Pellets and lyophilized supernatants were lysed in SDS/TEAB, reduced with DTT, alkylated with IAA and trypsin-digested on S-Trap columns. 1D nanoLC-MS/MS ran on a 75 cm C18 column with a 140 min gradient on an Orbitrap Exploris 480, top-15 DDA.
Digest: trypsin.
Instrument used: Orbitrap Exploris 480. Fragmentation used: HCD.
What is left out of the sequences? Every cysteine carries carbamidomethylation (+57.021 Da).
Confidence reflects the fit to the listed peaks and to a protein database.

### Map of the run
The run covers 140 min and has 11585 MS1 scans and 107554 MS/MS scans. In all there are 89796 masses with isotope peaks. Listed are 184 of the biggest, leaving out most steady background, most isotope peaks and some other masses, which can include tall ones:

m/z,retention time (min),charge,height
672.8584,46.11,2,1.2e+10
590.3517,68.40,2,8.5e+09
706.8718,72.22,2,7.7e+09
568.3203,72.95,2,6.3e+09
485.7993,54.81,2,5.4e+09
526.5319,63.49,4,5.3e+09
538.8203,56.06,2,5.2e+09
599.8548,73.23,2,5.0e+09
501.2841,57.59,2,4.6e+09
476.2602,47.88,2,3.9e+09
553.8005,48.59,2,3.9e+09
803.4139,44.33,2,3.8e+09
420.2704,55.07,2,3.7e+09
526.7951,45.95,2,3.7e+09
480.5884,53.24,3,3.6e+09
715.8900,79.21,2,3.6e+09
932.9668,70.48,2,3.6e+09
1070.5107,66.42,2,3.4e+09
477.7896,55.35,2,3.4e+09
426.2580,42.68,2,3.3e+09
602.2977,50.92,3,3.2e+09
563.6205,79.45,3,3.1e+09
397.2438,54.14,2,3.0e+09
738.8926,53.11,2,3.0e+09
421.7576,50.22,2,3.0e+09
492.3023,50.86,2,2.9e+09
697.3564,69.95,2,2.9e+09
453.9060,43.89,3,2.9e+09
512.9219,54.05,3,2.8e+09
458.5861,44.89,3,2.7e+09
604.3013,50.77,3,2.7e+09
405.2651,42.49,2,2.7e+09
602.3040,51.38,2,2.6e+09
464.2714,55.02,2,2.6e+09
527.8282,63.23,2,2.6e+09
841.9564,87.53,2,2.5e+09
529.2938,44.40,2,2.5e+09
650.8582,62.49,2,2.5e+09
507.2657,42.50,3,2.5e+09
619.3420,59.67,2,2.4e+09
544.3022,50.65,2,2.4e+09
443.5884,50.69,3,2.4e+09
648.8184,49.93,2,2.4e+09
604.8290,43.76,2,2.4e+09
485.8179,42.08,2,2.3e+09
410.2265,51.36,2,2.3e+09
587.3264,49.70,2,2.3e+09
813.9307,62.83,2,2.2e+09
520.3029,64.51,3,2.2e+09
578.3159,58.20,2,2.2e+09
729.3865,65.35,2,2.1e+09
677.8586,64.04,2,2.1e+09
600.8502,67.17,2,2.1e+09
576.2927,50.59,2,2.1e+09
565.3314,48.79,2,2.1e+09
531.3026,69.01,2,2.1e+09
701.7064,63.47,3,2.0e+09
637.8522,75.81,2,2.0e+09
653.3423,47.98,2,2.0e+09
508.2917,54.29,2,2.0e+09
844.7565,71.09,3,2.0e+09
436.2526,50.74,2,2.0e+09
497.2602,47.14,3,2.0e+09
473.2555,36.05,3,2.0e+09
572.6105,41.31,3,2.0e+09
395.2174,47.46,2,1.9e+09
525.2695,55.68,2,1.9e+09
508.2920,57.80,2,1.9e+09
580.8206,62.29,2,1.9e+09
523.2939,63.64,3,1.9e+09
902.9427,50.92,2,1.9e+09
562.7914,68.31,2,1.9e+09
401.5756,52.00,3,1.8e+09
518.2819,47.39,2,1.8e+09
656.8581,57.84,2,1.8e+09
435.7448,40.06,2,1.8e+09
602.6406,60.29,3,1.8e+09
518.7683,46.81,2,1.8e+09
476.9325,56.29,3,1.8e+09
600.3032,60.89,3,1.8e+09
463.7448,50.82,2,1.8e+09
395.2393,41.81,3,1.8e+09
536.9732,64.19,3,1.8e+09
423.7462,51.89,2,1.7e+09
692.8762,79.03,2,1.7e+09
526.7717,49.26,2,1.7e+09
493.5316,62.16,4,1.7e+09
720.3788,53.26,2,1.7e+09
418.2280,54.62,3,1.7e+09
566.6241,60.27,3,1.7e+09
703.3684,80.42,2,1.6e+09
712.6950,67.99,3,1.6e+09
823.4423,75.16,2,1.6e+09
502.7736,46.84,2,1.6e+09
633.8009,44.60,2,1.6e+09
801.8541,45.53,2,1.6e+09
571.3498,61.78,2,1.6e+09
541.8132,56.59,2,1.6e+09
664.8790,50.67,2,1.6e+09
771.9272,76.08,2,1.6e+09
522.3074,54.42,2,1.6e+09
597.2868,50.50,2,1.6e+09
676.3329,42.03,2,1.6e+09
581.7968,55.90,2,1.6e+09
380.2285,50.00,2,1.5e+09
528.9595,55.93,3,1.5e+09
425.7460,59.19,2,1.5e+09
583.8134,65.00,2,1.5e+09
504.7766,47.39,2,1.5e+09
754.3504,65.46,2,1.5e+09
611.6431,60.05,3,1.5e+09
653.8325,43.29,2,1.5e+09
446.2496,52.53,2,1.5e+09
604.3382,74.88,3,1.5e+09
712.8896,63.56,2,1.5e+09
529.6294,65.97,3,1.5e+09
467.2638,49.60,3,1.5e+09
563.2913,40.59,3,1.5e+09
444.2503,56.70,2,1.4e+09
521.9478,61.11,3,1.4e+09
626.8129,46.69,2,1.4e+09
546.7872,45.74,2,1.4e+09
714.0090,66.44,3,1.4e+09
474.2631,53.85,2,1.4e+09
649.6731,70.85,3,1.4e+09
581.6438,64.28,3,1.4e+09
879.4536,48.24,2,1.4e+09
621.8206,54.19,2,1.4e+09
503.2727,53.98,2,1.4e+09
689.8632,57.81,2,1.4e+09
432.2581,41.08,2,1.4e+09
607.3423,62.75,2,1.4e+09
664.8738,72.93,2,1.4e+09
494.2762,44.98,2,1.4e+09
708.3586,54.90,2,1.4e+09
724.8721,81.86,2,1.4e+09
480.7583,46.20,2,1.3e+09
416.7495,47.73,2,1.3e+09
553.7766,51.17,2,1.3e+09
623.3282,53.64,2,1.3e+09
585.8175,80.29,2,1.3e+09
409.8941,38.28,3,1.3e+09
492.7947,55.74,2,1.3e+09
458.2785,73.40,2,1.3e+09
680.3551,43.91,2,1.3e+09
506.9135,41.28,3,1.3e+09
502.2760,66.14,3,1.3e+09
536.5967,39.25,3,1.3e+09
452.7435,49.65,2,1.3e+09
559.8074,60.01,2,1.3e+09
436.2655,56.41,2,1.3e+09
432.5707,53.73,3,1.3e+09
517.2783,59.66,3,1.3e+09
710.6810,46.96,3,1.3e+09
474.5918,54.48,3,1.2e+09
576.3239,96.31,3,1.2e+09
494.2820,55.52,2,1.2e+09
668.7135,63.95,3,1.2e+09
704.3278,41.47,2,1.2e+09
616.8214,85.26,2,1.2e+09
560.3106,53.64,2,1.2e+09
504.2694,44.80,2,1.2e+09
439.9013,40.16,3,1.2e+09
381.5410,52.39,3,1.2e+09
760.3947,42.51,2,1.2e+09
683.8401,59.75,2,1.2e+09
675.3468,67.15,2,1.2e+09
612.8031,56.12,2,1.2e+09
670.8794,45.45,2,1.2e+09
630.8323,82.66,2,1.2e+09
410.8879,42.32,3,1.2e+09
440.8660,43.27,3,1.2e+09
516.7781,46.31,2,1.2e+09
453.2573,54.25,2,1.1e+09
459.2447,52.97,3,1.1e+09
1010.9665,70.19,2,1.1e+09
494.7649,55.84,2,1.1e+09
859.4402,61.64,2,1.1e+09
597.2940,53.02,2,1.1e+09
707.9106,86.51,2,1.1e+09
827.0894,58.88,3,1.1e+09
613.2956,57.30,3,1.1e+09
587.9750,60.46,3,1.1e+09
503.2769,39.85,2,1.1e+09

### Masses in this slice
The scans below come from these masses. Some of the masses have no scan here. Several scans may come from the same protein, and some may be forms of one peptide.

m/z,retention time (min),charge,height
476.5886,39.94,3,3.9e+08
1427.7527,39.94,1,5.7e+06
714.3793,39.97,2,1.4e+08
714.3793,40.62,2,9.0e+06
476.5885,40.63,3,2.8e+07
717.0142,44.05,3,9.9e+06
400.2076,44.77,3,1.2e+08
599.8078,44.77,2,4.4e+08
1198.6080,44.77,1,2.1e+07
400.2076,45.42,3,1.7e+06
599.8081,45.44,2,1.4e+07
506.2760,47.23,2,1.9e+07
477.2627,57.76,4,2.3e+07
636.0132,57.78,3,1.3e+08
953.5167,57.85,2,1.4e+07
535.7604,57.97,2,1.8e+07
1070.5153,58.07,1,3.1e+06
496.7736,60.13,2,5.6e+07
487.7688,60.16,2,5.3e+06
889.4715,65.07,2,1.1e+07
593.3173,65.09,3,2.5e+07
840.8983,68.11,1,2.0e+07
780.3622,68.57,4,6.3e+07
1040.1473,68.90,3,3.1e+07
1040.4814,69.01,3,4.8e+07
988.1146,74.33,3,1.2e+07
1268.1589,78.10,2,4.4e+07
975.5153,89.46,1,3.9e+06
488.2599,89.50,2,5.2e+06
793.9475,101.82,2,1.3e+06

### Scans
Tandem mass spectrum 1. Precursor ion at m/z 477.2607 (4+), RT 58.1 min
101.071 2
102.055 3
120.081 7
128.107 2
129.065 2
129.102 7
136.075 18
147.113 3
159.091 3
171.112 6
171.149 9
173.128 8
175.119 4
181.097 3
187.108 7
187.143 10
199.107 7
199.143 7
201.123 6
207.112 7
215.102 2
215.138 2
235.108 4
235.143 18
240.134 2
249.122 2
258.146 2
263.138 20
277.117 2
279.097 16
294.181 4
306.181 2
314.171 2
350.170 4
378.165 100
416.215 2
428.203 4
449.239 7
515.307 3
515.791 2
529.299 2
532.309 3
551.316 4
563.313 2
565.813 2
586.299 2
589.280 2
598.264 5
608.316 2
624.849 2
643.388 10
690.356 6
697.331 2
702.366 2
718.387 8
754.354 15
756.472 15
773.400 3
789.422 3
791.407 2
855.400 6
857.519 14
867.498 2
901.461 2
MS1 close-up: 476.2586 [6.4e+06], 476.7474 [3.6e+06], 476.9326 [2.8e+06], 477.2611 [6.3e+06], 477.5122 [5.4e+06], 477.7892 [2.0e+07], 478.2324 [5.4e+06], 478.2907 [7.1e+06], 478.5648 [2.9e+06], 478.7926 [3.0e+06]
Proposed peptide: KGETLEAGKQEALSAVFK (prob. 0.90)
Ions assigned:
* 101.071 = imm Q
* 102.055 = imm E
* 120.081 = imm F
* 129.102 = y1-H2O
* 147.113 = y1
* 294.181 = y2
* 416.215 = b4
* 449.239 = b9-NH3²⁺
* 529.299 = b5
* 551.316 = y5
* 586.299 = b11²⁺
* 624.849 = y12²⁺

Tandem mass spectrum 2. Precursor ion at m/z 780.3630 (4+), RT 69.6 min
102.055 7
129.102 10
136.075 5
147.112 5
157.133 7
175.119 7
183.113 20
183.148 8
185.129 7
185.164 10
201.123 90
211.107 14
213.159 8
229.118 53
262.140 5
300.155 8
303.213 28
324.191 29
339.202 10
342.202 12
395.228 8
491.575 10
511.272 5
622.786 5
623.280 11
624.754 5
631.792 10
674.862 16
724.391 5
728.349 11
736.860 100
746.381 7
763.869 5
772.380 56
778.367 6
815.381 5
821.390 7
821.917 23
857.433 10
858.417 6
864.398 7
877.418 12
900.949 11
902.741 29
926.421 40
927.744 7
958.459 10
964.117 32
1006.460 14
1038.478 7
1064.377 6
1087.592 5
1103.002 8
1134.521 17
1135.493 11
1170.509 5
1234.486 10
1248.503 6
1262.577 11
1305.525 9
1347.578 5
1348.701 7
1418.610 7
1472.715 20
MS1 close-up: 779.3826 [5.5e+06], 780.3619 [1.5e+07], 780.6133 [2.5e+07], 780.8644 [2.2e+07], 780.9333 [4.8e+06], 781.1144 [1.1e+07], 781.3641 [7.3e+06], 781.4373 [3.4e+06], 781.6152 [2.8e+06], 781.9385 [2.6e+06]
Proposed peptide: EVLADEEKECDSAVAPIQQEMNDVDKR (prob. 0.99)
Ions assigned:
* 102.055 = a1
* 157.133 = LA-CO internal
* 175.119 = y1
* 185.129 = LA internal
* 185.164 = VL-CO internal
* 201.123 = a2
* 211.107 = b2-H2O
* 213.159 = VL internal
* 229.118 = b2
* 300.155 = LAD internal
* 303.213 = y2
* 324.191 = b3-H2O
* 339.202 = PIQ internal
* 342.202 = b3
* 395.228 = b4-H2O
* 491.575 = y12³⁺
* 622.786 = y10-H2O²⁺
* 623.280 = y10-NH3²⁺
* 631.792 = y10²⁺
* 728.349 = y12-NH3²⁺
* 736.860 = y12²⁺
* 746.381 = y6
* 763.869 = y13-NH3²⁺
* 772.380 = y13²⁺
* 778.367 = y20³⁺
* 821.390 = y21³⁺
* 821.917 = y14²⁺
* 857.433 = y15²⁺
* 864.398 = y22³⁺
* 877.418 = y7
* 900.949 = y16²⁺
* 902.741 = y23³⁺
* 926.421 = y24³⁺
* 958.459 = y17²⁺
* 964.117 = y25³⁺
* 1006.460 = y8
* 1038.478 = y18²⁺
* 1103.002 = y19²⁺
* 1134.521 = y9
* 1262.577 = y10
* 1472.715 = y12

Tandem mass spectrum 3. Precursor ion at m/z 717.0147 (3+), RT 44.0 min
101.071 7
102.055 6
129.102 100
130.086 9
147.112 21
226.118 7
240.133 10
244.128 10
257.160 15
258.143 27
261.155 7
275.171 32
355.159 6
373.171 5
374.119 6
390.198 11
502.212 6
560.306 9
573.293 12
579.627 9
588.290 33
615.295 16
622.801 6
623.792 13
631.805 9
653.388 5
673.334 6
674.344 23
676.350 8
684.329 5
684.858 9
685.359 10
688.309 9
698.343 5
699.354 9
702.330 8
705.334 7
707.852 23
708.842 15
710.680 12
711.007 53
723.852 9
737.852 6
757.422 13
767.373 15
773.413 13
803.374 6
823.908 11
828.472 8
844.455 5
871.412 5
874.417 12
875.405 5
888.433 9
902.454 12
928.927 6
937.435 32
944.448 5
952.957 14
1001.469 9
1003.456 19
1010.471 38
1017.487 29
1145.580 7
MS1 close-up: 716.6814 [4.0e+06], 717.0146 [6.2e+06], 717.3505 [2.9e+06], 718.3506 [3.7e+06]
Proposed peptide: KDEEISTAEKDEVNGLDQK via the M+1 peak (prob. 0.99)
Ions assigned:
* 101.071 = imm Q
* 102.055 = imm E
* 129.102 = y1-H2O
* 130.086 = y1-NH3
* 147.112 = y1
* 226.118 = b2-H2O
* 244.128 = b2
* 257.160 = y2-H2O
* 258.143 = y2-NH3
* 275.171 = y2
* 355.159 = b3-H2O
* 373.171 = b3
* 374.119 = DEE internal
* 390.198 = y3
* 502.212 = b4
* 560.306 = y5
* 573.293 = y10²⁺
* 615.295 = b5
* 623.792 = b11²⁺
* 673.334 = y12²⁺
* 674.344 = y6
* 688.309 = b12²⁺
* 702.330 = b6
* 710.680 = precursor-H2O³⁺
* 711.007 = precursor-NH3³⁺
* 723.852 = y13²⁺
* 737.852 = b13²⁺
* 767.373 = y14²⁺
* 773.413 = y7
* 803.374 = b7
* 823.908 = y15²⁺
* 871.412 = b16-NH3²⁺
* 874.417 = b8
* 888.433 = y16²⁺
* 902.454 = y8
* 928.927 = b17-NH3²⁺
* 937.435 = b17²⁺
* 944.448 = y17-NH3²⁺
* 952.957 = y17²⁺
* 1001.469 = b18²⁺
* 1003.456 = b9
* 1010.471 = y18²⁺
* 1017.487 = y9
* 1145.580 = y10

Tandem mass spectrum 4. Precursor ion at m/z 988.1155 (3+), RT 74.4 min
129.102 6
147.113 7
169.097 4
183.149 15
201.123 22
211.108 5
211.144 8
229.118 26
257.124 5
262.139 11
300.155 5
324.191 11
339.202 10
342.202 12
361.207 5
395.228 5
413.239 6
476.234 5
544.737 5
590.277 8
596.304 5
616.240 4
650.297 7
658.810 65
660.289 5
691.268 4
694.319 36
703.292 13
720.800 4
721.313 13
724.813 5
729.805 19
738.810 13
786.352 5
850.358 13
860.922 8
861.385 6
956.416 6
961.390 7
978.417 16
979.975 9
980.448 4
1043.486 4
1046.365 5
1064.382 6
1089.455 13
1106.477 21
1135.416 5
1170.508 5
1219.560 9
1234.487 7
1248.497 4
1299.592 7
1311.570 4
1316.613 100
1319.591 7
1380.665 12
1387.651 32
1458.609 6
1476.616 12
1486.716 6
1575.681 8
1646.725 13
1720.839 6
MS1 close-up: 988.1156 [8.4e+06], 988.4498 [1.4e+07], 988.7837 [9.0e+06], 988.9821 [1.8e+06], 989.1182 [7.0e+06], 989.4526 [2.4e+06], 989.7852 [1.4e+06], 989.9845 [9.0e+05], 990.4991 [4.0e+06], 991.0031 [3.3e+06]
Compared with scan 2, the neutral mass is about 156.10 Da lighter. The peaks in common include scan 2's b2 and b3. Moved by the same mass: that scan's y2 to 147.113 (y1 here), y6 to 590.277 (y5 here), y7 to 721.313 (y6 here), y8 to 850.358 (y7 here), y9 to 978.417 (y8 here).
Proposed peptide: EVLADEEKECDSAVAPIQQEMNDVDK (prob. 0.99)
Ions assigned:
* 129.102 = y1-H2O
* 147.113 = y1
* 169.097 = AP internal
* 183.149 = PI-CO internal
* 201.123 = a2
* 211.108 = b2-H2O
* 211.144 = PI internal
* 229.118 = b2
* 257.124 = QQ internal
* 262.139 = y2
* 300.155 = LAD internal
* 324.191 = b3-H2O
* 339.202 = PIQ internal
* 342.202 = b3
* 361.207 = y3
* 395.228 = b4-H2O
* 413.239 = b4
* 476.234 = y4
* 544.737 = y9-H2O²⁺
* 590.277 = y5
* 596.304 = PIQQE internal
* 650.297 = y11-NH3²⁺
* 658.810 = y11²⁺
* 703.292 = b12²⁺
* 721.313 = y6
* 729.805 = b13-H2O²⁺
* 738.810 = b13²⁺
* 786.352 = b7
* 850.358 = y7
* 961.390 = y8-NH3
* 978.417 = y8
* 1043.486 = b9
* 1089.455 = y9-NH3
* 1106.477 = y9
* 1219.560 = y10
* 1299.592 = y11-NH3
* 1316.613 = y11
* 1387.651 = y12
* 1458.609 = b13-H2O
* 1476.616 = b13
* 1486.716 = y13
* 1575.681 = b14
* 1646.725 = b15

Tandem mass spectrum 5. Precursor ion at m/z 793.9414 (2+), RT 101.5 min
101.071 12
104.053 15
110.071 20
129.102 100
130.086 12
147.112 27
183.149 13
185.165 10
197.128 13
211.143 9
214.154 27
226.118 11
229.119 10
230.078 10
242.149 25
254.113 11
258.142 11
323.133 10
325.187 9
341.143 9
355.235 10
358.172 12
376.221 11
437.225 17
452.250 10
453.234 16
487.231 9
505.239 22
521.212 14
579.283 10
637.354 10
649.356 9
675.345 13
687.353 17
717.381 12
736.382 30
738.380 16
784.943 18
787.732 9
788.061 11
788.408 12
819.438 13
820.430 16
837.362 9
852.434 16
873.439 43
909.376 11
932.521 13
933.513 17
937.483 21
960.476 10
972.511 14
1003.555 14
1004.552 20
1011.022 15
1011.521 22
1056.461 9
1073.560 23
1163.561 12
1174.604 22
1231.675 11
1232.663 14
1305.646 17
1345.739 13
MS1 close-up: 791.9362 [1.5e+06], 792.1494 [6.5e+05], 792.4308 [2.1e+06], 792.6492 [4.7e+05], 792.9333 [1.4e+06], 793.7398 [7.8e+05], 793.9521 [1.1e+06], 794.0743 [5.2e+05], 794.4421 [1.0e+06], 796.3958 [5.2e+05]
Proposed peptide: QLIDLALLQN(deam)GM(ox)LK (prob. 0.95)
Ions assigned:
* 101.071 = a1
* 104.053 = imm M
* 129.102 = y1-H2O
* 130.086 = y1-NH3
* 147.112 = y1
* 214.154 = a2
* 242.149 = b2
* 355.235 = b3
* 452.250 = b4-H2O
* 453.234 = b4-NH3
* 579.283 = y5
* 637.354 = b6-NH3
* 784.943 = precursor-H2O²⁺
* 820.430 = y7
* 933.513 = y8
* 1004.552 = y9
* 1232.663 = y11
* 1345.739 = y12

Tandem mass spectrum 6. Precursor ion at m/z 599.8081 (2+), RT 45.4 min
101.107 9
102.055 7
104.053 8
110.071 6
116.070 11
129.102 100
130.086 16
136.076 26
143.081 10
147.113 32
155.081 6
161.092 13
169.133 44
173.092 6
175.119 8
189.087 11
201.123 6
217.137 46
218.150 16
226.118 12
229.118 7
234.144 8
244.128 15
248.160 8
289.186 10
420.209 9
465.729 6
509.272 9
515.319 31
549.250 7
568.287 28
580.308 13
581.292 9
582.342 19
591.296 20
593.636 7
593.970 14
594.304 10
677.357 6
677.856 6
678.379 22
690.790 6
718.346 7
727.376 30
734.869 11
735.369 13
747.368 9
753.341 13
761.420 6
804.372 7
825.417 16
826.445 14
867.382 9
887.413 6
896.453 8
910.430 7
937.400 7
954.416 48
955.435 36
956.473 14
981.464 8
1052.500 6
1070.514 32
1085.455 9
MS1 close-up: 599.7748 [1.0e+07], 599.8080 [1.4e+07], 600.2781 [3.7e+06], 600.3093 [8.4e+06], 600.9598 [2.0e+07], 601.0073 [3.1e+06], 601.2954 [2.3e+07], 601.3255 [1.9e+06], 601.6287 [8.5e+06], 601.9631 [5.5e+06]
Proposed peptide: KDEVFAGYAAK (prob. 0.99)
Ions assigned:
* 101.107 = a1
* 102.055 = imm E
* 129.102 = y1-H2O
* 130.086 = y1-NH3
* 136.076 = imm Y
* 147.113 = y1
* 201.123 = y2-NH3
* 218.150 = y2
* 226.118 = b2-H2O
* 244.128 = b2
* 289.186 = y3
* 509.272 = y5
* 580.308 = y6
* 591.296 = precursor-NH3²⁺
* 727.376 = y7
* 747.368 = b7
* 826.445 = y8
* 910.430 = b8
* 981.464 = b9
* 1052.500 = b10
* 1070.514 = y10
Probable second peptide in the scan: LMSNGFEGESK, 2+, precursor 599.78. Ions: y2 234.144, y4 420.209, y5 549.250, y7 753.341, y8 867.382, y9 954.416, y10 1085.455

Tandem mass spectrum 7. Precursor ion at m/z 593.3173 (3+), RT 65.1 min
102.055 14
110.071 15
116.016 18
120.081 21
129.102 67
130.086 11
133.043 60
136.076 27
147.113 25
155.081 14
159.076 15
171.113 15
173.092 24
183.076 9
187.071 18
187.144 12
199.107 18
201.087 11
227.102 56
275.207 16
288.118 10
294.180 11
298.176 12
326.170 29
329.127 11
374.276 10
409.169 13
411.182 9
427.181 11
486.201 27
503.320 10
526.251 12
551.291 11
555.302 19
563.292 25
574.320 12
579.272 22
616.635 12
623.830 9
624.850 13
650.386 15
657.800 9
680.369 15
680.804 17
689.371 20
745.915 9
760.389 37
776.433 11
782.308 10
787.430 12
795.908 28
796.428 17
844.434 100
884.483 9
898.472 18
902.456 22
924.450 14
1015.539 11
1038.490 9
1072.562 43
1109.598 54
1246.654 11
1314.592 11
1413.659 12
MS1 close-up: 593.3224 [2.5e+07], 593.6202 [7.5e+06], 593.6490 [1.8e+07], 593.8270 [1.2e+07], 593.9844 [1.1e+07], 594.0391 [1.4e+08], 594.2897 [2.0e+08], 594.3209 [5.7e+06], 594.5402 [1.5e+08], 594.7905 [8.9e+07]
Relative to scan 1, this peptide measures about 128.08 Da lighter. Shared peaks include scan 1's y1, y2 and y12²⁺.
Proposed peptide: GETLEAGKQEALSAVFK (prob. 0.90)
Ions assigned:
* 102.055 = imm E
* 120.081 = imm F
* 129.102 = y1-H2O
* 130.086 = y1-NH3
* 147.113 = y1
* 159.076 = a2
* 187.071 = b2
* 288.118 = b3
* 294.180 = y2
* 624.850 = y12²⁺
* 680.369 = y13-H2O²⁺
* 689.371 = y13²⁺
* 745.915 = y14²⁺
* 787.430 = y15-H2O²⁺
Probable second peptide in the scan: EAPEVCPACLHPQAYFEVKK, 4+, precursor 594.04. Ions: b2 201.087, y2 275.207, y3 374.276, b4 427.181, y4 503.320, b5 526.251, y5 650.386, y7 884.483, y9 1109.598, y10 1246.654

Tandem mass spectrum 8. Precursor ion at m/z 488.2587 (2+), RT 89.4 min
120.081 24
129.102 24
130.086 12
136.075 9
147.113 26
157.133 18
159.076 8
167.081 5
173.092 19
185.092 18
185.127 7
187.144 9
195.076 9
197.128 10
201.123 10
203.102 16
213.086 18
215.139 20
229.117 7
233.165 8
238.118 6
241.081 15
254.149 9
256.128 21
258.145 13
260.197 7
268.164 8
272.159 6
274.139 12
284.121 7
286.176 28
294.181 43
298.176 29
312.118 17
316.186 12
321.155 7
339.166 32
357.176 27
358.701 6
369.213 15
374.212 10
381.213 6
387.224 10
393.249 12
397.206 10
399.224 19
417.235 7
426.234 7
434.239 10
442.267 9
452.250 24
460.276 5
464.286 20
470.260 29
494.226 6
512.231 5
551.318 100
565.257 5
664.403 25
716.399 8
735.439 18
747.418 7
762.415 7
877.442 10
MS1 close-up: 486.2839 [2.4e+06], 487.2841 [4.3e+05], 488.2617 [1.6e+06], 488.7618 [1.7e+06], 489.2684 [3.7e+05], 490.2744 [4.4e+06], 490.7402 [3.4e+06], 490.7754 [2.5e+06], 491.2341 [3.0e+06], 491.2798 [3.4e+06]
Compared with scan 1, the neutral mass is about 930.51 Da lighter. The peaks in common include that scan's y1, y2 and y5.
Proposed peptide: (pyro)-QEALSAVFK (prob. 0.99)
Ions assigned:
* 120.081 = imm F
* 129.102 = y1-H2O
* 130.086 = y1-NH3
* 147.113 = y1
* 213.086 = a2
* 241.081 = b2
* 254.149 = ALS-H2O internal
* 258.145 = SAV internal
* 272.159 = ALS internal
* 284.121 = a3
* 294.181 = y2
* 312.118 = b3
* 393.249 = y3
* 464.286 = y4
* 494.226 = b5-H2O
* 512.231 = b5
* 551.318 = y5
* 565.257 = b6-H2O
* 664.403 = y6
* 735.439 = y7

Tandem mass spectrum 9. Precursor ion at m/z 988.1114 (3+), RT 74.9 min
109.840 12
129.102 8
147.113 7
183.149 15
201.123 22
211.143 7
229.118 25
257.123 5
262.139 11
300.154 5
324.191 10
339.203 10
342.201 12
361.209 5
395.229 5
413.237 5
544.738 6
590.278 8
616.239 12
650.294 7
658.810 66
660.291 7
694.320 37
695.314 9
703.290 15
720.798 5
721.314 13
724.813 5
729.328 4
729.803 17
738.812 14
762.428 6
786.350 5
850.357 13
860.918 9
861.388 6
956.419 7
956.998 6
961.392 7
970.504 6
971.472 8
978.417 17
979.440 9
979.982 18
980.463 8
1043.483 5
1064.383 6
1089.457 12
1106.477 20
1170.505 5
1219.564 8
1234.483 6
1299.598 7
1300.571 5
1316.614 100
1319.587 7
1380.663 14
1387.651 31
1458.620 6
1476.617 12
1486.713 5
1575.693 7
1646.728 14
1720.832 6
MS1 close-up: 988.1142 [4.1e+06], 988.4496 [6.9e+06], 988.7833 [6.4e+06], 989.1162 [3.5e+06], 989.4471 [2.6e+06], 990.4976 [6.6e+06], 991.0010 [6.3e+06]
The same precursor as scan 4 and at about the same time. The peaks in common include that scan's y7, y8, y9, y10, y11, y11²⁺, y12 and y13.
Proposed peptide: EVLADEEKECDSAVAPIQQEMNDVDK (prob. 0.99)
Ions assigned:
* 129.102 = y1-H2O
* 147.113 = y1
* 183.149 = PI-CO internal
* 201.123 = a2
* 211.143 = PI internal
* 229.118 = b2
* 257.123 = QQ internal
* 262.139 = y2
* 300.154 = LAD internal
* 324.191 = b3-H2O
* 339.203 = PIQ internal
* 342.201 = b3
* 361.209 = y3
* 395.229 = b4-H2O
* 413.237 = b4
* 544.738 = y9-H2O²⁺
* 590.278 = y5
* 650.294 = y11-NH3²⁺
* 658.810 = y11²⁺
* 694.320 = y12²⁺
* 703.290 = b12²⁺
* 721.314 = y6
* 729.803 = b13-H2O²⁺
* 738.812 = b13²⁺
* 786.350 = b7
* 850.357 = y7
* 961.392 = y8-NH3
* 978.417 = y8
* 1043.483 = b9
* 1089.457 = y9-NH3
* 1106.477 = y9
* 1219.564 = y10
* 1299.598 = y11-NH3
* 1316.614 = y11
* 1387.651 = y12
* 1458.620 = b13-H2O
* 1476.617 = b13
* 1486.713 = y13
* 1575.693 = b14
* 1646.728 = b15

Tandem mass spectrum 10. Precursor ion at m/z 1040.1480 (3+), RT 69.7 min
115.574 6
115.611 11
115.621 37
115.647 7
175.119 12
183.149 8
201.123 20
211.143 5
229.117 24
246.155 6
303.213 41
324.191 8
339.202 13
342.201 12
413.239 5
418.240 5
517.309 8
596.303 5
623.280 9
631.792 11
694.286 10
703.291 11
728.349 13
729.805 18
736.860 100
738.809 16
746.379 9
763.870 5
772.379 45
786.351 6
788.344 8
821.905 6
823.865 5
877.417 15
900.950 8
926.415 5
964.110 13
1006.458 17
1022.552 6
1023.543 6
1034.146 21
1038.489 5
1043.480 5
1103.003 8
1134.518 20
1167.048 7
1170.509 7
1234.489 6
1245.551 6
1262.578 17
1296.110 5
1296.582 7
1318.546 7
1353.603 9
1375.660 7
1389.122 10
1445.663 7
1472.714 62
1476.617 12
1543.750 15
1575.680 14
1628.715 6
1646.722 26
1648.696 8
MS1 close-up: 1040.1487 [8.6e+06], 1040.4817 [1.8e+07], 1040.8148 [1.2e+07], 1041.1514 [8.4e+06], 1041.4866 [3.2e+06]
The same neutral mass as scan 2, in a different charge state and at about the same time. Shared peaks include scan 2's y12, y12²⁺, y13²⁺, y14²⁺, y16²⁺, y19²⁺, y24³⁺ and y25³⁺.
Proposed peptide: EVLADEEKECDSAVAPIQQEMNDVDKR (prob. 0.99)
Ions assigned:
* 175.119 = y1
* 183.149 = PI-CO internal
* 201.123 = a2
* 211.143 = PI internal
* 229.117 = b2
* 303.213 = y2
* 324.191 = b3-H2O
* 339.202 = PIQ internal
* 342.201 = b3
* 413.239 = b4
* 418.240 = y3
* 517.309 = y4
* 596.303 = PIQQE internal
* 623.280 = y10-NH3²⁺
* 631.792 = y10²⁺
* 694.286 = b12-H2O²⁺
* 703.291 = b12²⁺
* 728.349 = y12-NH3²⁺
* 729.805 = b13-H2O²⁺
* 736.860 = y12²⁺
* 738.809 = b13²⁺
* 746.379 = y6
* 763.870 = y13-NH3²⁺
* 772.379 = y13²⁺
* 786.351 = b7
* 788.344 = b14²⁺
* 821.905 = y14²⁺
* 823.865 = b15²⁺
* 877.417 = y7
* 900.950 = y16²⁺
* 926.415 = y24³⁺
* 964.110 = y25³⁺
* 1006.458 = y8
* 1034.146 = precursor-H2O³⁺
* 1043.480 = b9
* 1103.003 = y19²⁺
* 1134.518 = y9
* 1167.048 = y20²⁺
* 1245.551 = y10-NH3
* 1262.578 = y10
* 1318.546 = b11
* 1353.603 = y23²⁺
* 1375.660 = y11
* 1389.122 = y24²⁺
* 1445.663 = y25²⁺
* 1472.714 = y12
* 1476.617 = b13
* 1543.750 = y13
* 1575.680 = b14
* 1628.715 = b15-H2O
* 1646.722 = b15

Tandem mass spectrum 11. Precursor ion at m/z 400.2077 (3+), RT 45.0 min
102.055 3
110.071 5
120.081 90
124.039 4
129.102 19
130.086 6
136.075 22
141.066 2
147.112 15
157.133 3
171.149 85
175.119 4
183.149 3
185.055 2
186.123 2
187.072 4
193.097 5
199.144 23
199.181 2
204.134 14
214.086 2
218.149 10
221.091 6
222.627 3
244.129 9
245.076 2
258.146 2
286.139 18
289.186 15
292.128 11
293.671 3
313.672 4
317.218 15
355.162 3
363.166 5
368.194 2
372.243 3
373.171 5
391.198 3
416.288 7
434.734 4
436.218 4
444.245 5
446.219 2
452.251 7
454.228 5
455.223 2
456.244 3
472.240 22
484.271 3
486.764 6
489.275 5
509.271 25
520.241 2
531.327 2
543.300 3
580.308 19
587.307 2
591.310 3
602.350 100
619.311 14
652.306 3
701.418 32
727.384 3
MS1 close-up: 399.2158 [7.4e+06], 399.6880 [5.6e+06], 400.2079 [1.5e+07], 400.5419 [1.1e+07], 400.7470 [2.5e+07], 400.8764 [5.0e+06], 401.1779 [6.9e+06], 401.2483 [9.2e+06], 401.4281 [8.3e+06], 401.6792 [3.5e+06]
The same neutral mass as scan 6, in a different charge state and at about the same time. Shared peaks include that scan's b2, y1, y2, y3, y5 and y6.
Proposed peptide: KDEVFAGYAAK (prob. 0.99)
Ions assigned:
* 102.055 = imm E
* 120.081 = imm F
* 129.102 = y1-H2O
* 130.086 = y1-NH3
* 136.075 = imm Y
* 147.112 = y1
* 218.149 = y2
* 244.129 = b2
* 289.186 = y3
* 292.128 = AGY internal
* 355.162 = b3-H2O
* 363.166 = AGYA internal
* 373.171 = b3
* 444.245 = a4
* 452.251 = y4
* 454.228 = b4-H2O
* 472.240 = b4
* 509.271 = y5
* 580.308 = y6
* 591.310 = a5
* 619.311 = b5

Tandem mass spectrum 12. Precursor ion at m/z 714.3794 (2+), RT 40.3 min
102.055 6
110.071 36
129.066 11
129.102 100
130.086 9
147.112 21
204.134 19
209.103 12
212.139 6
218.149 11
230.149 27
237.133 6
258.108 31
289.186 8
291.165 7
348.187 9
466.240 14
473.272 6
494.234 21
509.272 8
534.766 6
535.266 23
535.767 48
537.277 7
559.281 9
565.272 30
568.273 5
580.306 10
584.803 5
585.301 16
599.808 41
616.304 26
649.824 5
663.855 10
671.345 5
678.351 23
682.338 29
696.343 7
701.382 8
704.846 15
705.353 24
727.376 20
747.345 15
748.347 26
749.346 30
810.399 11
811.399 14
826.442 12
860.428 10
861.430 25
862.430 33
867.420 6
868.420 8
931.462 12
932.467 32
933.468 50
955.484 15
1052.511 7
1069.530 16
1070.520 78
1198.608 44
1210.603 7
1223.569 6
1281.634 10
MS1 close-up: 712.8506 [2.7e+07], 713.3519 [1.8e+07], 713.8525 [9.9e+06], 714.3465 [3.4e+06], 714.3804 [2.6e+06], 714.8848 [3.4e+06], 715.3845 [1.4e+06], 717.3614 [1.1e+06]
Relative to scan 6, this peptide measures about 229.14 Da heavier. Recurring here: that scan's y1, y2, y3, y5, y6, y7, y8 and y10. Moved by the same mass: scan 6's b2 to 473.272 (b4 here), b9 to 1210.603 (b11 here), b10 to 1281.634 (b12 here).
Proposed peptide: TKKDEVFAGYAAK (prob. 0.99)
Ions assigned:
* 102.055 = imm E
* 129.102 = y1-H2O
* 130.086 = y1-NH3
* 147.112 = y1
* 212.139 = b2-H2O
* 218.149 = y2
* 230.149 = b2
* 289.186 = y3
* 473.272 = b4
* 509.272 = y5
* 535.767 = y10²⁺
* 580.306 = y6
* 599.808 = y11²⁺
* 663.855 = y12²⁺
* 701.382 = b6
* 727.376 = y7
* 826.442 = y8
* 955.484 = y9
* 1052.511 = y10-H2O
* 1070.520 = y10
* 1198.608 = y11
* 1210.603 = b11
* 1281.634 = b12

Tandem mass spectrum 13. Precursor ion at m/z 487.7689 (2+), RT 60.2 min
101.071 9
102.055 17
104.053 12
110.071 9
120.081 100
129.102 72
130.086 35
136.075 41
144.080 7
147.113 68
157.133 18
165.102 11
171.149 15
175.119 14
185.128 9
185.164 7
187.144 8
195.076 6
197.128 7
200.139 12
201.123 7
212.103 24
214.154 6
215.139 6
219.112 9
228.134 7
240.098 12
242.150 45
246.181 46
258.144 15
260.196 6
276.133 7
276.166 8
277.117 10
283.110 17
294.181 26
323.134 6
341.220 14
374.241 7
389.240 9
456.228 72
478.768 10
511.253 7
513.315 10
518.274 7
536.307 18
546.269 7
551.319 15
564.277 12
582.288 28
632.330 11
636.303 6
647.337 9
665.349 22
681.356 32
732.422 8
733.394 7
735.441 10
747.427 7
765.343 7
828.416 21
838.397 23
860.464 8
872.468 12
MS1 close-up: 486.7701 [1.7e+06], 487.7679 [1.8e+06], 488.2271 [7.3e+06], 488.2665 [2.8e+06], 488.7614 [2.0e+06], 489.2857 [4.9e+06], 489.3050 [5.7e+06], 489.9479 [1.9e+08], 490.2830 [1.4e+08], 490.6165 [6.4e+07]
Compared with scan 8, this peptide measures about 0.98 Da lighter. Shared peaks include that scan's y1, y2, y5 and y7. Shifted by that mass: that scan's b2 to 240.098, b5 to 511.253.
Proposed peptide: QE(-h2o)ALSAVFK (prob. 0.85)
Ions assigned:
* 101.071 = a1
* 120.081 = imm F
* 129.102 = y1-H2O
* 130.086 = y1-NH3
* 147.113 = y1
* 212.103 = a2
* 240.098 = b2
* 258.144 = SAV internal
* 276.166 = y5²⁺
* 294.181 = y2
* 478.768 = precursor-H2O²⁺
* 511.253 = b5
* 551.319 = y5
* 564.277 = b6-H2O
* 582.288 = b6
* 681.356 = b7
* 735.441 = y7

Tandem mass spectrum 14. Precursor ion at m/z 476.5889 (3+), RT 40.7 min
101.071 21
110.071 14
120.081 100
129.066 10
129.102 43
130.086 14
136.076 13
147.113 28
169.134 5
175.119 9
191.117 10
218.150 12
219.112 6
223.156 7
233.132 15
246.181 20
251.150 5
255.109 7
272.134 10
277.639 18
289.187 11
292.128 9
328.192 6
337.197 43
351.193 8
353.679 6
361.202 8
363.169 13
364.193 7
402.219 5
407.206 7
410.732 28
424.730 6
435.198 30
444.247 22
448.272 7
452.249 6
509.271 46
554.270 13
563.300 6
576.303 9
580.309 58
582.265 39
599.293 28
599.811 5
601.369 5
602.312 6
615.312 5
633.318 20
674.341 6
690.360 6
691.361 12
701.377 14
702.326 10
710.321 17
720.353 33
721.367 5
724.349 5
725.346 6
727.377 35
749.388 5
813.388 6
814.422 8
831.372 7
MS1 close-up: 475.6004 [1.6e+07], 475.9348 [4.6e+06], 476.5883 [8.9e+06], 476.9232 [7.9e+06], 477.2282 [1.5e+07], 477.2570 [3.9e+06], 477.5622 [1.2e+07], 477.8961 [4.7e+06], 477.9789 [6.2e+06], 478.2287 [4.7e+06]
Same neutral mass as scan 12, in a different charge state and at about the same time. Shared peaks include scan 12's b6, y1, y2, y3, y5, y6, y7 and y11²⁺.
Proposed peptide: TKKDEVFAGYAAK (prob. 0.99)
Ions assigned:
* 120.081 = imm F
* 129.102 = y1-H2O
* 130.086 = y1-NH3
* 136.076 = imm Y
* 147.113 = y1
* 218.150 = y2
* 289.187 = y3
* 292.128 = AGY internal
* 351.193 = b6²⁺
* 363.169 = AGYA internal
* 364.193 = y7²⁺
* 424.730 = b7²⁺
* 452.249 = y4
* 509.271 = y5
* 580.309 = y6
* 599.811 = y11²⁺
* 602.312 = b5
* 701.377 = b6
* 727.377 = y7
Probable second peptide in the scan: DRYFQSGTNDVK, 3+, precursor 477.23. Ions: y2 246.181, b2 272.134, b3 435.198, y5 576.303, b4 582.265, y6 633.318, b5 710.321, y7 720.353

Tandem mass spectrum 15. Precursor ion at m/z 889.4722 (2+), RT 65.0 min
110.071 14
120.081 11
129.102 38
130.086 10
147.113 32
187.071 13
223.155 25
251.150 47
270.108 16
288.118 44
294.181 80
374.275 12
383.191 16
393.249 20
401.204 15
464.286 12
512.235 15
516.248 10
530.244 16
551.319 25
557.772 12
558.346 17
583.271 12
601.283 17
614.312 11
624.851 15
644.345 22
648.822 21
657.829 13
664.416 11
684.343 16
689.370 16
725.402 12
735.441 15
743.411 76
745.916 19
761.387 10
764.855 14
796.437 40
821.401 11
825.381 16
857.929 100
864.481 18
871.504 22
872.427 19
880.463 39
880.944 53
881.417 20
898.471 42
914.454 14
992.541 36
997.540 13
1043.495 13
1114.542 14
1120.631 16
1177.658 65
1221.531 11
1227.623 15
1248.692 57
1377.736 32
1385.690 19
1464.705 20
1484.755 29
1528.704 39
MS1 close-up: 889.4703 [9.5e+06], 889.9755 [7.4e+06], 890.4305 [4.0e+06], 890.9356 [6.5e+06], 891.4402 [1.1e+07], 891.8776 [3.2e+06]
The same neutral mass as scan 7, at another charge and at about the same time. Shared peaks include scan 7's b2, b3, y1, y2, y12²⁺, y13²⁺ and y14²⁺.
Proposed peptide: GETLEAGKQEALSAVFK (prob. 0.99)
Ions assigned:
* 120.081 = imm F
* 129.102 = y1-H2O
* 130.086 = y1-NH3
* 147.113 = y1
* 187.071 = b2
* 270.108 = b3-H2O
* 288.118 = b3
* 294.181 = y2
* 383.191 = b4-H2O
* 393.249 = y3
* 401.204 = b4
* 464.286 = y4
* 512.235 = b5-H2O
* 530.244 = b5
* 551.319 = y5
* 557.772 = b11²⁺
* 583.271 = b6-H2O
* 601.283 = b6
* 614.312 = b12²⁺
* 624.851 = y12²⁺
* 648.822 = b13-H2O²⁺
* 657.829 = b13²⁺
* 684.343 = b14-H2O²⁺
* 689.370 = y13²⁺
* 735.441 = y7
* 745.916 = y14²⁺
* 796.437 = y15²⁺
* 864.481 = y8
* 880.463 = precursor-H2O²⁺
* 914.454 = b9
* 992.541 = y9
* 1043.495 = b10
* 1114.542 = b11
* 1120.631 = y10
* 1177.658 = y11
* 1227.623 = b12
* 1248.692 = y12
* 1377.736 = y13
* 1385.690 = b14
* 1484.755 = b15

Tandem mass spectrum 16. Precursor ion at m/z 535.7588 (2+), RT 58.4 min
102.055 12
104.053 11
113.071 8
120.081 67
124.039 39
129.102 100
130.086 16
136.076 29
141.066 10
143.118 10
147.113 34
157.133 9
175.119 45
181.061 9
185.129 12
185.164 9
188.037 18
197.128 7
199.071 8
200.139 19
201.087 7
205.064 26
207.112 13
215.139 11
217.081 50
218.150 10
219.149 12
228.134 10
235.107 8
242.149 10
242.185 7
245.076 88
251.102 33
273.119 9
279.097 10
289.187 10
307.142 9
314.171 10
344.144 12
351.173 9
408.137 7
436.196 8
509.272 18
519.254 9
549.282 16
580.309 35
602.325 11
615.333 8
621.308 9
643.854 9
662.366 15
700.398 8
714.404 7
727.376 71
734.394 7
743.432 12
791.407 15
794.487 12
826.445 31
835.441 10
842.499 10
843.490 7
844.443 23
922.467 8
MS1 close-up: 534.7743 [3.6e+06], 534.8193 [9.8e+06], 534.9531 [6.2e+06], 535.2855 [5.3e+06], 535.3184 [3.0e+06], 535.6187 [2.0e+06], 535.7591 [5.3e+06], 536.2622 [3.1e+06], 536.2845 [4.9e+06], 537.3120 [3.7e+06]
Against scan 11, this peptide measures about 128.10 Da lighter. Shared peaks include scan 11's y1, y2, y3, y5 and y6. Moved by the same mass: scan 11's b3 to 245.076 (b2 here), b4 to 344.144 (b3 here).
Proposed peptide: DEVFAGYAAK (prob. 0.99)
Ions assigned:
* 102.055 = imm E
* 120.081 = imm F
* 129.102 = y1-H2O
* 130.086 = y1-NH3
* 136.076 = imm Y
* 147.113 = y1
* 200.139 = y2-H2O
* 217.081 = a2
* 218.150 = y2
* 245.076 = b2
* 289.187 = y3
* 344.144 = b3
* 509.272 = y5
* 580.309 = y6
* 727.376 = y7
* 826.445 = y8

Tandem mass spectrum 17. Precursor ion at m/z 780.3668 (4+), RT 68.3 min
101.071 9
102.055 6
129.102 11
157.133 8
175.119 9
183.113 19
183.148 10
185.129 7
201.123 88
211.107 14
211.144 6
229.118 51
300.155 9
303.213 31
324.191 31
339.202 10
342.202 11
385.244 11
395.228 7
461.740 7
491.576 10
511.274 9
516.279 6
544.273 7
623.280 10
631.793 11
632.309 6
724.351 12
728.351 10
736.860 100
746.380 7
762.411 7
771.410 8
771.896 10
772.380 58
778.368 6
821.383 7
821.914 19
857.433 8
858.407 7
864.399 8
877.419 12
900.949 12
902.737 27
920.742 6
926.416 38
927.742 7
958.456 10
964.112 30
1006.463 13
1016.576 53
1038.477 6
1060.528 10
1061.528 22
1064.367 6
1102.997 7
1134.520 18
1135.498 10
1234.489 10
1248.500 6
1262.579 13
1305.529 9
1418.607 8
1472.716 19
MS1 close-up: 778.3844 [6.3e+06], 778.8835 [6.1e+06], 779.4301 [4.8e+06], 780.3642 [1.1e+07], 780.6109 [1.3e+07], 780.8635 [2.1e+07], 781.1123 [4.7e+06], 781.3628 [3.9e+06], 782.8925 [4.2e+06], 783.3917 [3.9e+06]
Same precursor as scan 2. Recurring here: scan 2's y18²⁺, y19²⁺, y20³⁺, y21³⁺, y22³⁺, y23³⁺, y24³⁺ and y25³⁺.
Proposed peptide: EVLADEEKECDSAVAPIQQEMNDVDKR (prob. 0.99)
Ions assigned:
* 101.071 = imm Q
* 102.055 = a1
* 157.133 = LA-CO internal
* 175.119 = y1
* 183.148 = PI-CO internal
* 185.129 = LA internal
* 201.123 = a2
* 211.107 = b2-H2O
* 211.144 = PI internal
* 229.118 = b2
* 300.155 = LAD internal
* 303.213 = y2
* 324.191 = b3-H2O
* 339.202 = PIQ internal
* 342.202 = b3
* 395.228 = b4-H2O
* 491.576 = y12³⁺
* 623.280 = y10-NH3²⁺
* 631.793 = y10²⁺
* 728.351 = y12-NH3²⁺
* 736.860 = y12²⁺
* 746.380 = y6
* 772.380 = y13²⁺
* 778.368 = y20³⁺
* 821.383 = y21³⁺
* 821.914 = y14²⁺
* 857.433 = y15²⁺
* 864.399 = y22³⁺
* 877.419 = y7
* 900.949 = y16²⁺
* 902.737 = y23³⁺
* 926.416 = y24³⁺
* 958.456 = y17²⁺
* 964.112 = y25³⁺
* 1006.463 = y8
* 1038.477 = y18²⁺
* 1102.997 = y19²⁺
* 1134.520 = y9
* 1262.579 = y10
* 1472.716 = y12

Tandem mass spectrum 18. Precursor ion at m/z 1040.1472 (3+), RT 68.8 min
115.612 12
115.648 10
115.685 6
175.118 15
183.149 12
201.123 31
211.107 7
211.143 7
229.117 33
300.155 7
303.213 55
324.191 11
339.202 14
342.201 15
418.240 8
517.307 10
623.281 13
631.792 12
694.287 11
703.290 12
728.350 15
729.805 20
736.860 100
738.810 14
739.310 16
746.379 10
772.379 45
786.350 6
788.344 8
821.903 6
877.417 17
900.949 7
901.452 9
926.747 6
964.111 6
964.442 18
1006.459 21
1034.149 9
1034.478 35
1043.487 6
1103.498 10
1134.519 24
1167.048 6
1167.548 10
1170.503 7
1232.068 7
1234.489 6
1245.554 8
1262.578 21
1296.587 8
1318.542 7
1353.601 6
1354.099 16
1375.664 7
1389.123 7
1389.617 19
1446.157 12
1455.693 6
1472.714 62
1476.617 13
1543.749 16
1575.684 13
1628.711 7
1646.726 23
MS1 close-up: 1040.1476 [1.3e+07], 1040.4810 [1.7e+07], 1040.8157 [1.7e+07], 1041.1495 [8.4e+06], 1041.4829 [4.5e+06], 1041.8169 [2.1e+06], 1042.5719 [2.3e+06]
The same precursor as scan 10. The peaks in common include scan 10's y12²⁺, y13, y13²⁺, y16²⁺, y20²⁺, y23²⁺, y24²⁺ and y25³⁺.
Proposed peptide: EVLADEEKECDSAVAPIQQEMNDVDKR (prob. 0.99)
Ions assigned:
* 175.118 = y1
* 183.149 = PI-CO internal
* 201.123 = a2
* 211.107 = b2-H2O
* 211.143 = PI internal
* 229.117 = b2
* 300.155 = LAD internal
* 303.213 = y2
* 324.191 = b3-H2O
* 339.202 = PIQ internal
* 342.201 = b3
* 418.240 = y3
* 517.307 = y4
* 623.281 = y10-NH3²⁺
* 631.792 = y10²⁺
* 694.287 = b12-H2O²⁺
* 703.290 = b12²⁺
* 728.350 = y12-NH3²⁺
* 729.805 = b13-H2O²⁺
* 736.860 = y12²⁺
* 738.810 = b13²⁺
* 739.310 = b13²⁺+i
* 746.379 = y6
* 772.379 = y13²⁺
* 786.350 = b7
* 788.344 = b14²⁺
* 877.417 = y7
* 900.949 = y16²⁺
* 901.452 = y16²⁺+i
* 964.111 = y25³⁺
* 964.442 = y25³⁺+i
* 1006.459 = y8
* 1034.149 = precursor-H2O³⁺
* 1034.478 = precursor-NH3³⁺
* 1043.487 = b9
* 1134.519 = y9
* 1167.048 = y20²⁺
* 1167.548 = y20²⁺+i
* 1245.554 = y10-NH3
* 1262.578 = y10
* 1318.542 = b11
* 1353.601 = y23²⁺
* 1354.099 = y23²⁺+i
* 1375.664 = y11
* 1389.123 = y24²⁺
* 1389.617 = y24²⁺+i
* 1455.693 = y12-NH3
* 1472.714 = y12
* 1476.617 = b13
* 1543.749 = y13
* 1575.684 = b14
* 1628.711 = b15-H2O
* 1646.726 = b15

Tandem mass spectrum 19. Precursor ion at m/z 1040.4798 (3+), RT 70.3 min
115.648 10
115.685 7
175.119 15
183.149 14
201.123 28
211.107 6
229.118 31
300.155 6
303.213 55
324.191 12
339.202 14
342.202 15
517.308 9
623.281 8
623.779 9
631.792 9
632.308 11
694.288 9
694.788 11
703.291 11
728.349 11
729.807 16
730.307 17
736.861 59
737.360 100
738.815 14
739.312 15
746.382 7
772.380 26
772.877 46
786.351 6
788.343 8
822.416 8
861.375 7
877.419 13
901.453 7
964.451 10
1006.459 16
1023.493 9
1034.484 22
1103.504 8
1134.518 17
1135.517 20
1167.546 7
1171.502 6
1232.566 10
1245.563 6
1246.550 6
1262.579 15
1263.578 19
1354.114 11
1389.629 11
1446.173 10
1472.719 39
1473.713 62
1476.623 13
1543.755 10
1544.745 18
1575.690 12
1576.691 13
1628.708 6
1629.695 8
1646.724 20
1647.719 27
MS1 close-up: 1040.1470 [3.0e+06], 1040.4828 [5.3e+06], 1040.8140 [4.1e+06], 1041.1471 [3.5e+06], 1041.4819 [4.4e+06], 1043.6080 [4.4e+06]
Compared with scan 17, the neutral mass is about 0.98 Da heavier. Shared peaks include scan 17's b2, b3, y1, y2, y6, y7 and y8. Shifted by that mass, divided by the ion's charge: that scan's y9 to 1135.517, y10 to 1263.578, y12 to 1473.713, y12²⁺ to 737.360, y13²⁺ to 772.877.
Proposed peptide: EVLADEEKECDSAVAPIQQ(deam)EMNDVDKR (prob. 0.60); or EVLADEEKECDSAVAPIQ(deam)QEMNDVDKR (prob. 0.30)
Positional isomers that this scan does not fully resolve.
Ions assigned, taking the likeliest candidate:
* 175.119 = y1
* 201.123 = a2
* 211.107 = b2-H2O
* 229.118 = b2
* 300.155 = LAD internal
* 303.213 = y2
* 324.191 = b3-H2O
* 339.202 = PIQ internal
* 342.202 = b3
* 517.308 = y4
* 623.281 = y10-H2O²⁺
* 623.779 = y10-NH3²⁺
* 694.288 = b12-H2O²⁺
* 694.788 = b12-NH3²⁺
* 703.291 = b12²⁺
* 728.349 = y12-H2O²⁺
* 729.807 = b13-H2O²⁺
* 730.307 = b13-NH3²⁺
* 737.360 = y12²⁺
* 738.815 = b13²⁺
* 739.312 = b13²⁺+i
* 746.382 = y6
* 772.877 = y13²⁺
* 786.351 = b7
* 788.343 = b14²⁺
* 822.416 = y14²⁺
* 877.419 = y7
* 901.453 = y16²⁺
* 1006.459 = y8
* 1034.484 = precursor-H2O³⁺
* 1103.504 = y19²⁺
* 1135.517 = y9
* 1167.546 = y20²⁺
* 1245.563 = y10-H2O
* 1246.550 = y10-NH3
* 1263.578 = y10
* 1354.114 = y23²⁺
* 1389.629 = y24²⁺
* 1446.173 = y25²⁺
* 1473.713 = y12
* 1476.623 = b13
* 1544.745 = y13
* 1575.690 = b14
* 1576.691 = b14+i
* 1628.708 = b15-H2O
* 1629.695 = b15-NH3
* 1646.724 = b15
* 1647.719 = b15+i

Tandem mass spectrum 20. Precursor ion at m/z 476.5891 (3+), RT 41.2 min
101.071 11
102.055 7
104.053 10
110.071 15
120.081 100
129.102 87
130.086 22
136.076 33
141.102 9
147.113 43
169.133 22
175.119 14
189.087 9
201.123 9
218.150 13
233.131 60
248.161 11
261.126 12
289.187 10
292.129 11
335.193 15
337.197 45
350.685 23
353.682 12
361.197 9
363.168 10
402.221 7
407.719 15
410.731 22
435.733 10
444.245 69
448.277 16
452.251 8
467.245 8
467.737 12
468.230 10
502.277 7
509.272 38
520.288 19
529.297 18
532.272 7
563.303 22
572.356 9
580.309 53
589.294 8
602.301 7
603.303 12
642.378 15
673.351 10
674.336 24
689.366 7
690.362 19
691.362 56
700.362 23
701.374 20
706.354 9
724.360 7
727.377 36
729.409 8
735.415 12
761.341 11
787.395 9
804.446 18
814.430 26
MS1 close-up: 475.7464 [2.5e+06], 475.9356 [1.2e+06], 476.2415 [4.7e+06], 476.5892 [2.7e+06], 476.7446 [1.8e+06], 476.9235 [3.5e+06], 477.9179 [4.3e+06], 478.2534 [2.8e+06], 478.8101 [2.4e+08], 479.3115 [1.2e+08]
Same precursor as scan 14 and at about the same time. Shared peaks include scan 14's y1, y2, y3, y4, y5, y6 and y7.
Proposed peptide: TKKDEVFAGYAAK (prob. 0.99)
Ions assigned:
* 102.055 = imm E
* 120.081 = imm F
* 129.102 = y1-H2O
* 130.086 = y1-NH3
* 136.076 = imm Y
* 147.113 = y1
* 201.123 = y2-NH3
* 218.150 = y2
* 289.187 = y3
* 292.129 = AGY internal
* 363.168 = AGYA internal
* 452.251 = y4
* 509.272 = y5
* 580.309 = y6
* 727.377 = y7
Probable second peptide in the scan: M(ox)LQDLSTK, 2+, precursor 476.24. Ions: y2 248.161, b2 261.126, y3 335.193, y4 448.277, y5 563.303, y6 691.362, y7 804.446

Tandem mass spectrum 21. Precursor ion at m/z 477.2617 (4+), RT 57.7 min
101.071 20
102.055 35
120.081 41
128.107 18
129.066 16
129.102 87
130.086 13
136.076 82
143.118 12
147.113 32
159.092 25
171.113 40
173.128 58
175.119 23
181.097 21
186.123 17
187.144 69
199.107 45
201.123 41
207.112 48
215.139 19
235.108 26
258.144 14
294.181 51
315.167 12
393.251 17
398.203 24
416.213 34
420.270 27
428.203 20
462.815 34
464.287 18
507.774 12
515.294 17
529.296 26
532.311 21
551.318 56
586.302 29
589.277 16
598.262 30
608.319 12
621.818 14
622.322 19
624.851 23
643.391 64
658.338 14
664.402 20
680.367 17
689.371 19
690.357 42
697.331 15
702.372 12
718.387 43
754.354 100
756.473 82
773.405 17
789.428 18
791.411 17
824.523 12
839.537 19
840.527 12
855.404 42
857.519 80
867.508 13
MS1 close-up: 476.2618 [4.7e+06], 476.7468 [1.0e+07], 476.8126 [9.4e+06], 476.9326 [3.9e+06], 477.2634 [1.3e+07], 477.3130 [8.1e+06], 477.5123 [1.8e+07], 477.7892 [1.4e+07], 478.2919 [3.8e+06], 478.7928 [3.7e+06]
Same precursor as scan 1 and at about the same time. The peaks in common include scan 1's b4, b5, b11²⁺, y1, y2, y5 and y12²⁺.
Proposed peptide: KGETLEAGKQEALSAVFK (prob. 0.99)
Ions assigned:
* 101.071 = imm Q
* 102.055 = imm E
* 120.081 = imm F
* 129.102 = y1-H2O
* 130.086 = y1-NH3
* 147.113 = y1
* 186.123 = b2
* 258.144 = SAV internal
* 294.181 = y2
* 315.167 = b3
* 393.251 = y3
* 398.203 = b4-H2O
* 416.213 = b4
* 464.287 = y4
* 529.296 = b5
* 551.318 = y5
* 586.302 = b11²⁺
* 621.818 = b12²⁺
* 622.322 = b12²⁺+i
* 624.851 = y12²⁺
* 658.338 = b6
* 664.402 = y6
* 680.367 = y13-H2O²⁺
* 689.371 = y13²⁺

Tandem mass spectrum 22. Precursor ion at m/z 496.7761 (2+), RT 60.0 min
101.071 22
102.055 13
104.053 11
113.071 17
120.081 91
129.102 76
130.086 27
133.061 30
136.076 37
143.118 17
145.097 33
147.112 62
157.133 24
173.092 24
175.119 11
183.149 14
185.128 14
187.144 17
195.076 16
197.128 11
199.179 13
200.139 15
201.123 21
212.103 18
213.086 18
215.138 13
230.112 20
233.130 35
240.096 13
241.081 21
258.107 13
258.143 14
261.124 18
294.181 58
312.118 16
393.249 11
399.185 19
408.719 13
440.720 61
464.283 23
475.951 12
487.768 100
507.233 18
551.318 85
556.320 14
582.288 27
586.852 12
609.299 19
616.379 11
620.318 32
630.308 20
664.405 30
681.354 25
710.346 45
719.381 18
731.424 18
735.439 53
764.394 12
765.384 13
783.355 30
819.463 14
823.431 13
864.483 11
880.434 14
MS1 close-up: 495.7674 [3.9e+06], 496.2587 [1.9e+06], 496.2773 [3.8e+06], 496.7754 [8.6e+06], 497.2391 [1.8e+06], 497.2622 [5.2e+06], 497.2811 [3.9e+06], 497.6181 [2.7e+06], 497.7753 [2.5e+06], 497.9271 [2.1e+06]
Relative to scan 8, the neutral mass is about 17.03 Da heavier. The peaks in common include that scan's y1, y2, y3, y4, y5, y6 and y7.
Proposed peptide: QEALSAVFK (prob. 0.99)
Ions assigned:
* 101.071 = a1
* 102.055 = imm E
* 120.081 = imm F
* 129.102 = y1-H2O
* 130.086 = y1-NH3
* 147.112 = y1
* 157.133 = AL-CO internal
* 185.128 = AL internal
* 201.123 = LS internal
* 230.112 = a2
* 240.096 = b2-H2O
* 241.081 = b2-NH3
* 258.107 = b2
* 258.143 = SAV internal
* 294.181 = y2
* 312.118 = b3-NH3
* 393.249 = y3
* 464.283 = y4
* 487.768 = precursor-H2O²⁺
* 551.318 = y5
* 582.288 = b6-H2O
* 664.405 = y6
* 681.354 = b7-H2O
* 735.439 = y7
* 864.483 = y8

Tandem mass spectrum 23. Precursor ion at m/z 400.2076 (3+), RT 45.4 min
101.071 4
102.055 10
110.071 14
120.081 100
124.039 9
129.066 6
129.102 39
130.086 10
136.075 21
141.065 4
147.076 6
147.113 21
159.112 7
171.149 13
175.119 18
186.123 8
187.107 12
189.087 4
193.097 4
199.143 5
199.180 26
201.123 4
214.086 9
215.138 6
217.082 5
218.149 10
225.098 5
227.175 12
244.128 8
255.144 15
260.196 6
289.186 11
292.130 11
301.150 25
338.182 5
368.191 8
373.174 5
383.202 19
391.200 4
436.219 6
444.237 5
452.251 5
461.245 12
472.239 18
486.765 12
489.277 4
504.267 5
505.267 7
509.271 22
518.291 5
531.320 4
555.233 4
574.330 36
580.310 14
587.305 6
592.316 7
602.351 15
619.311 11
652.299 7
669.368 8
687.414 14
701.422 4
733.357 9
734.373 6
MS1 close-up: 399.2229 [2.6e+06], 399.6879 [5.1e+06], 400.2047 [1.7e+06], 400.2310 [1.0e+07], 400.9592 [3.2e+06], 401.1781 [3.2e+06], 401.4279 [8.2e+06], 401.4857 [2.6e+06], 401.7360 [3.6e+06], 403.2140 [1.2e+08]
Same precursor as scan 11 and at about the same time. The peaks in common include that scan's b4, b5, y1, y2, y3, y4, y5 and y6.
Proposed peptide: KDEVFAGYAAK (prob. 0.99)
Ions assigned:
* 102.055 = imm E
* 120.081 = imm F
* 129.102 = y1-H2O
* 130.086 = y1-NH3
* 136.075 = imm Y
* 147.113 = y1
* 201.123 = y2-NH3
* 218.149 = y2
* 244.128 = b2
* 255.144 = y5²⁺
* 289.186 = y3
* 292.130 = AGY internal
* 301.150 = b5-H2O²⁺
* 373.174 = b3
* 452.251 = y4
* 472.239 = b4
* 509.271 = y5
* 580.310 = y6
* 619.311 = b5

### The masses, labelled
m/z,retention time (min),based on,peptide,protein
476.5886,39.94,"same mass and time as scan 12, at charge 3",TKKDEVFAGYAAK,Chaperone protein HtpG (A0AAQ0LRB9)
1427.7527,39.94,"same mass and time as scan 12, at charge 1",TKKDEVFAGYAAK,Chaperone protein HtpG (A0AAQ0LRB9)
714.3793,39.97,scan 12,TKKDEVFAGYAAK,Chaperone protein HtpG (A0AAQ0LRB9)
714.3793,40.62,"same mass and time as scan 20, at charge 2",TKKDEVFAGYAAK,Chaperone protein HtpG (A0AAQ0LRB9)
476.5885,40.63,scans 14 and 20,TKKDEVFAGYAAK,Chaperone protein HtpG (A0AAQ0LRB9)
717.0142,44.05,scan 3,KDEEISTAEKDEVNGLDQK via the M+1 peak,Chaperone protein HtpG (A0AAQ0LRB9)
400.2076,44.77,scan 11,KDEVFAGYAAK,Chaperone protein HtpG (A0AAQ0LRB9)
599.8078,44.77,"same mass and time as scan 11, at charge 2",KDEVFAGYAAK,Chaperone protein HtpG (A0AAQ0LRB9)
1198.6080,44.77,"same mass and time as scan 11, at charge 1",KDEVFAGYAAK,Chaperone protein HtpG (A0AAQ0LRB9)
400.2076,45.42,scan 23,KDEVFAGYAAK,Chaperone protein HtpG (A0AAQ0LRB9)
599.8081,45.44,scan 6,KDEVFAGYAAK,Chaperone protein HtpG (A0AAQ0LRB9)
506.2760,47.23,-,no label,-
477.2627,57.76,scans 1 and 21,KGETLEAGKQEALSAVFK,Chaperone protein HtpG (A0AAQ0LRB9)
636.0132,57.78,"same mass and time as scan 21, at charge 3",KGETLEAGKQEALSAVFK,Chaperone protein HtpG (A0AAQ0LRB9)
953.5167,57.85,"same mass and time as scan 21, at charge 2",KGETLEAGKQEALSAVFK,Chaperone protein HtpG (A0AAQ0LRB9)
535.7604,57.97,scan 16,DEVFAGYAAK,Chaperone protein HtpG (A0AAQ0LRB9)
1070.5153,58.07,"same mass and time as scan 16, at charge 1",DEVFAGYAAK,Chaperone protein HtpG (A0AAQ0LRB9)
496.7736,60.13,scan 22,QEALSAVFK,Chaperone protein HtpG (A0AAQ0LRB9)
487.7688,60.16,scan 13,QE(-h2o)ALSAVFK,Chaperone protein HtpG (A0AAQ0LRB9)
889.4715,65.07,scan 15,GETLEAGKQEALSAVFK,Chaperone protein HtpG (A0AAQ0LRB9)
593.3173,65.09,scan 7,GETLEAGKQEALSAVFK,Chaperone protein HtpG (A0AAQ0LRB9)
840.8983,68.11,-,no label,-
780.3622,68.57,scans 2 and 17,EVLADEEKECDSAVAPIQQEMNDVDKR,Chaperone protein HtpG (A0AAQ0LRB9)
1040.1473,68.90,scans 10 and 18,EVLADEEKECDSAVAPIQQEMNDVDKR,Chaperone protein HtpG (A0AAQ0LRB9)
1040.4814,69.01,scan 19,EVLADEEKECDSAVAPIQQ(deam)EMNDVDKR (site uncertain),Chaperone protein HtpG (A0AAQ0LRB9)
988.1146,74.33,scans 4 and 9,EVLADEEKECDSAVAPIQQEMNDVDK,Chaperone protein HtpG (A0AAQ0LRB9)
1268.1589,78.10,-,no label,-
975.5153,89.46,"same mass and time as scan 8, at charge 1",(pyro)-QEALSAVFK,Chaperone protein HtpG (A0AAQ0LRB9)
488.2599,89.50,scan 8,(pyro)-QEALSAVFK,Chaperone protein HtpG (A0AAQ0LRB9)
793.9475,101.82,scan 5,QLIDLALLQN(deam)GM(ox)LK,Chaperone protein HtpG (A0AAQ0LRB9)

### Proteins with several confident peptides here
- Scans 1, 2, 3, 4, 5, 6, 7, 8, 9, 10, 11, 12, 13, 14, 15, 16, 17, 18, 19, 20, 21, 22 and 23: 10 peptides of Chaperone protein HtpG (DWX27_05460, A0AAQ0LRB9, Bacteroides intestinalis). These scans cover residues 487-504, 573-599, 611-629, 635-647 and 653-666 of its 681 residues.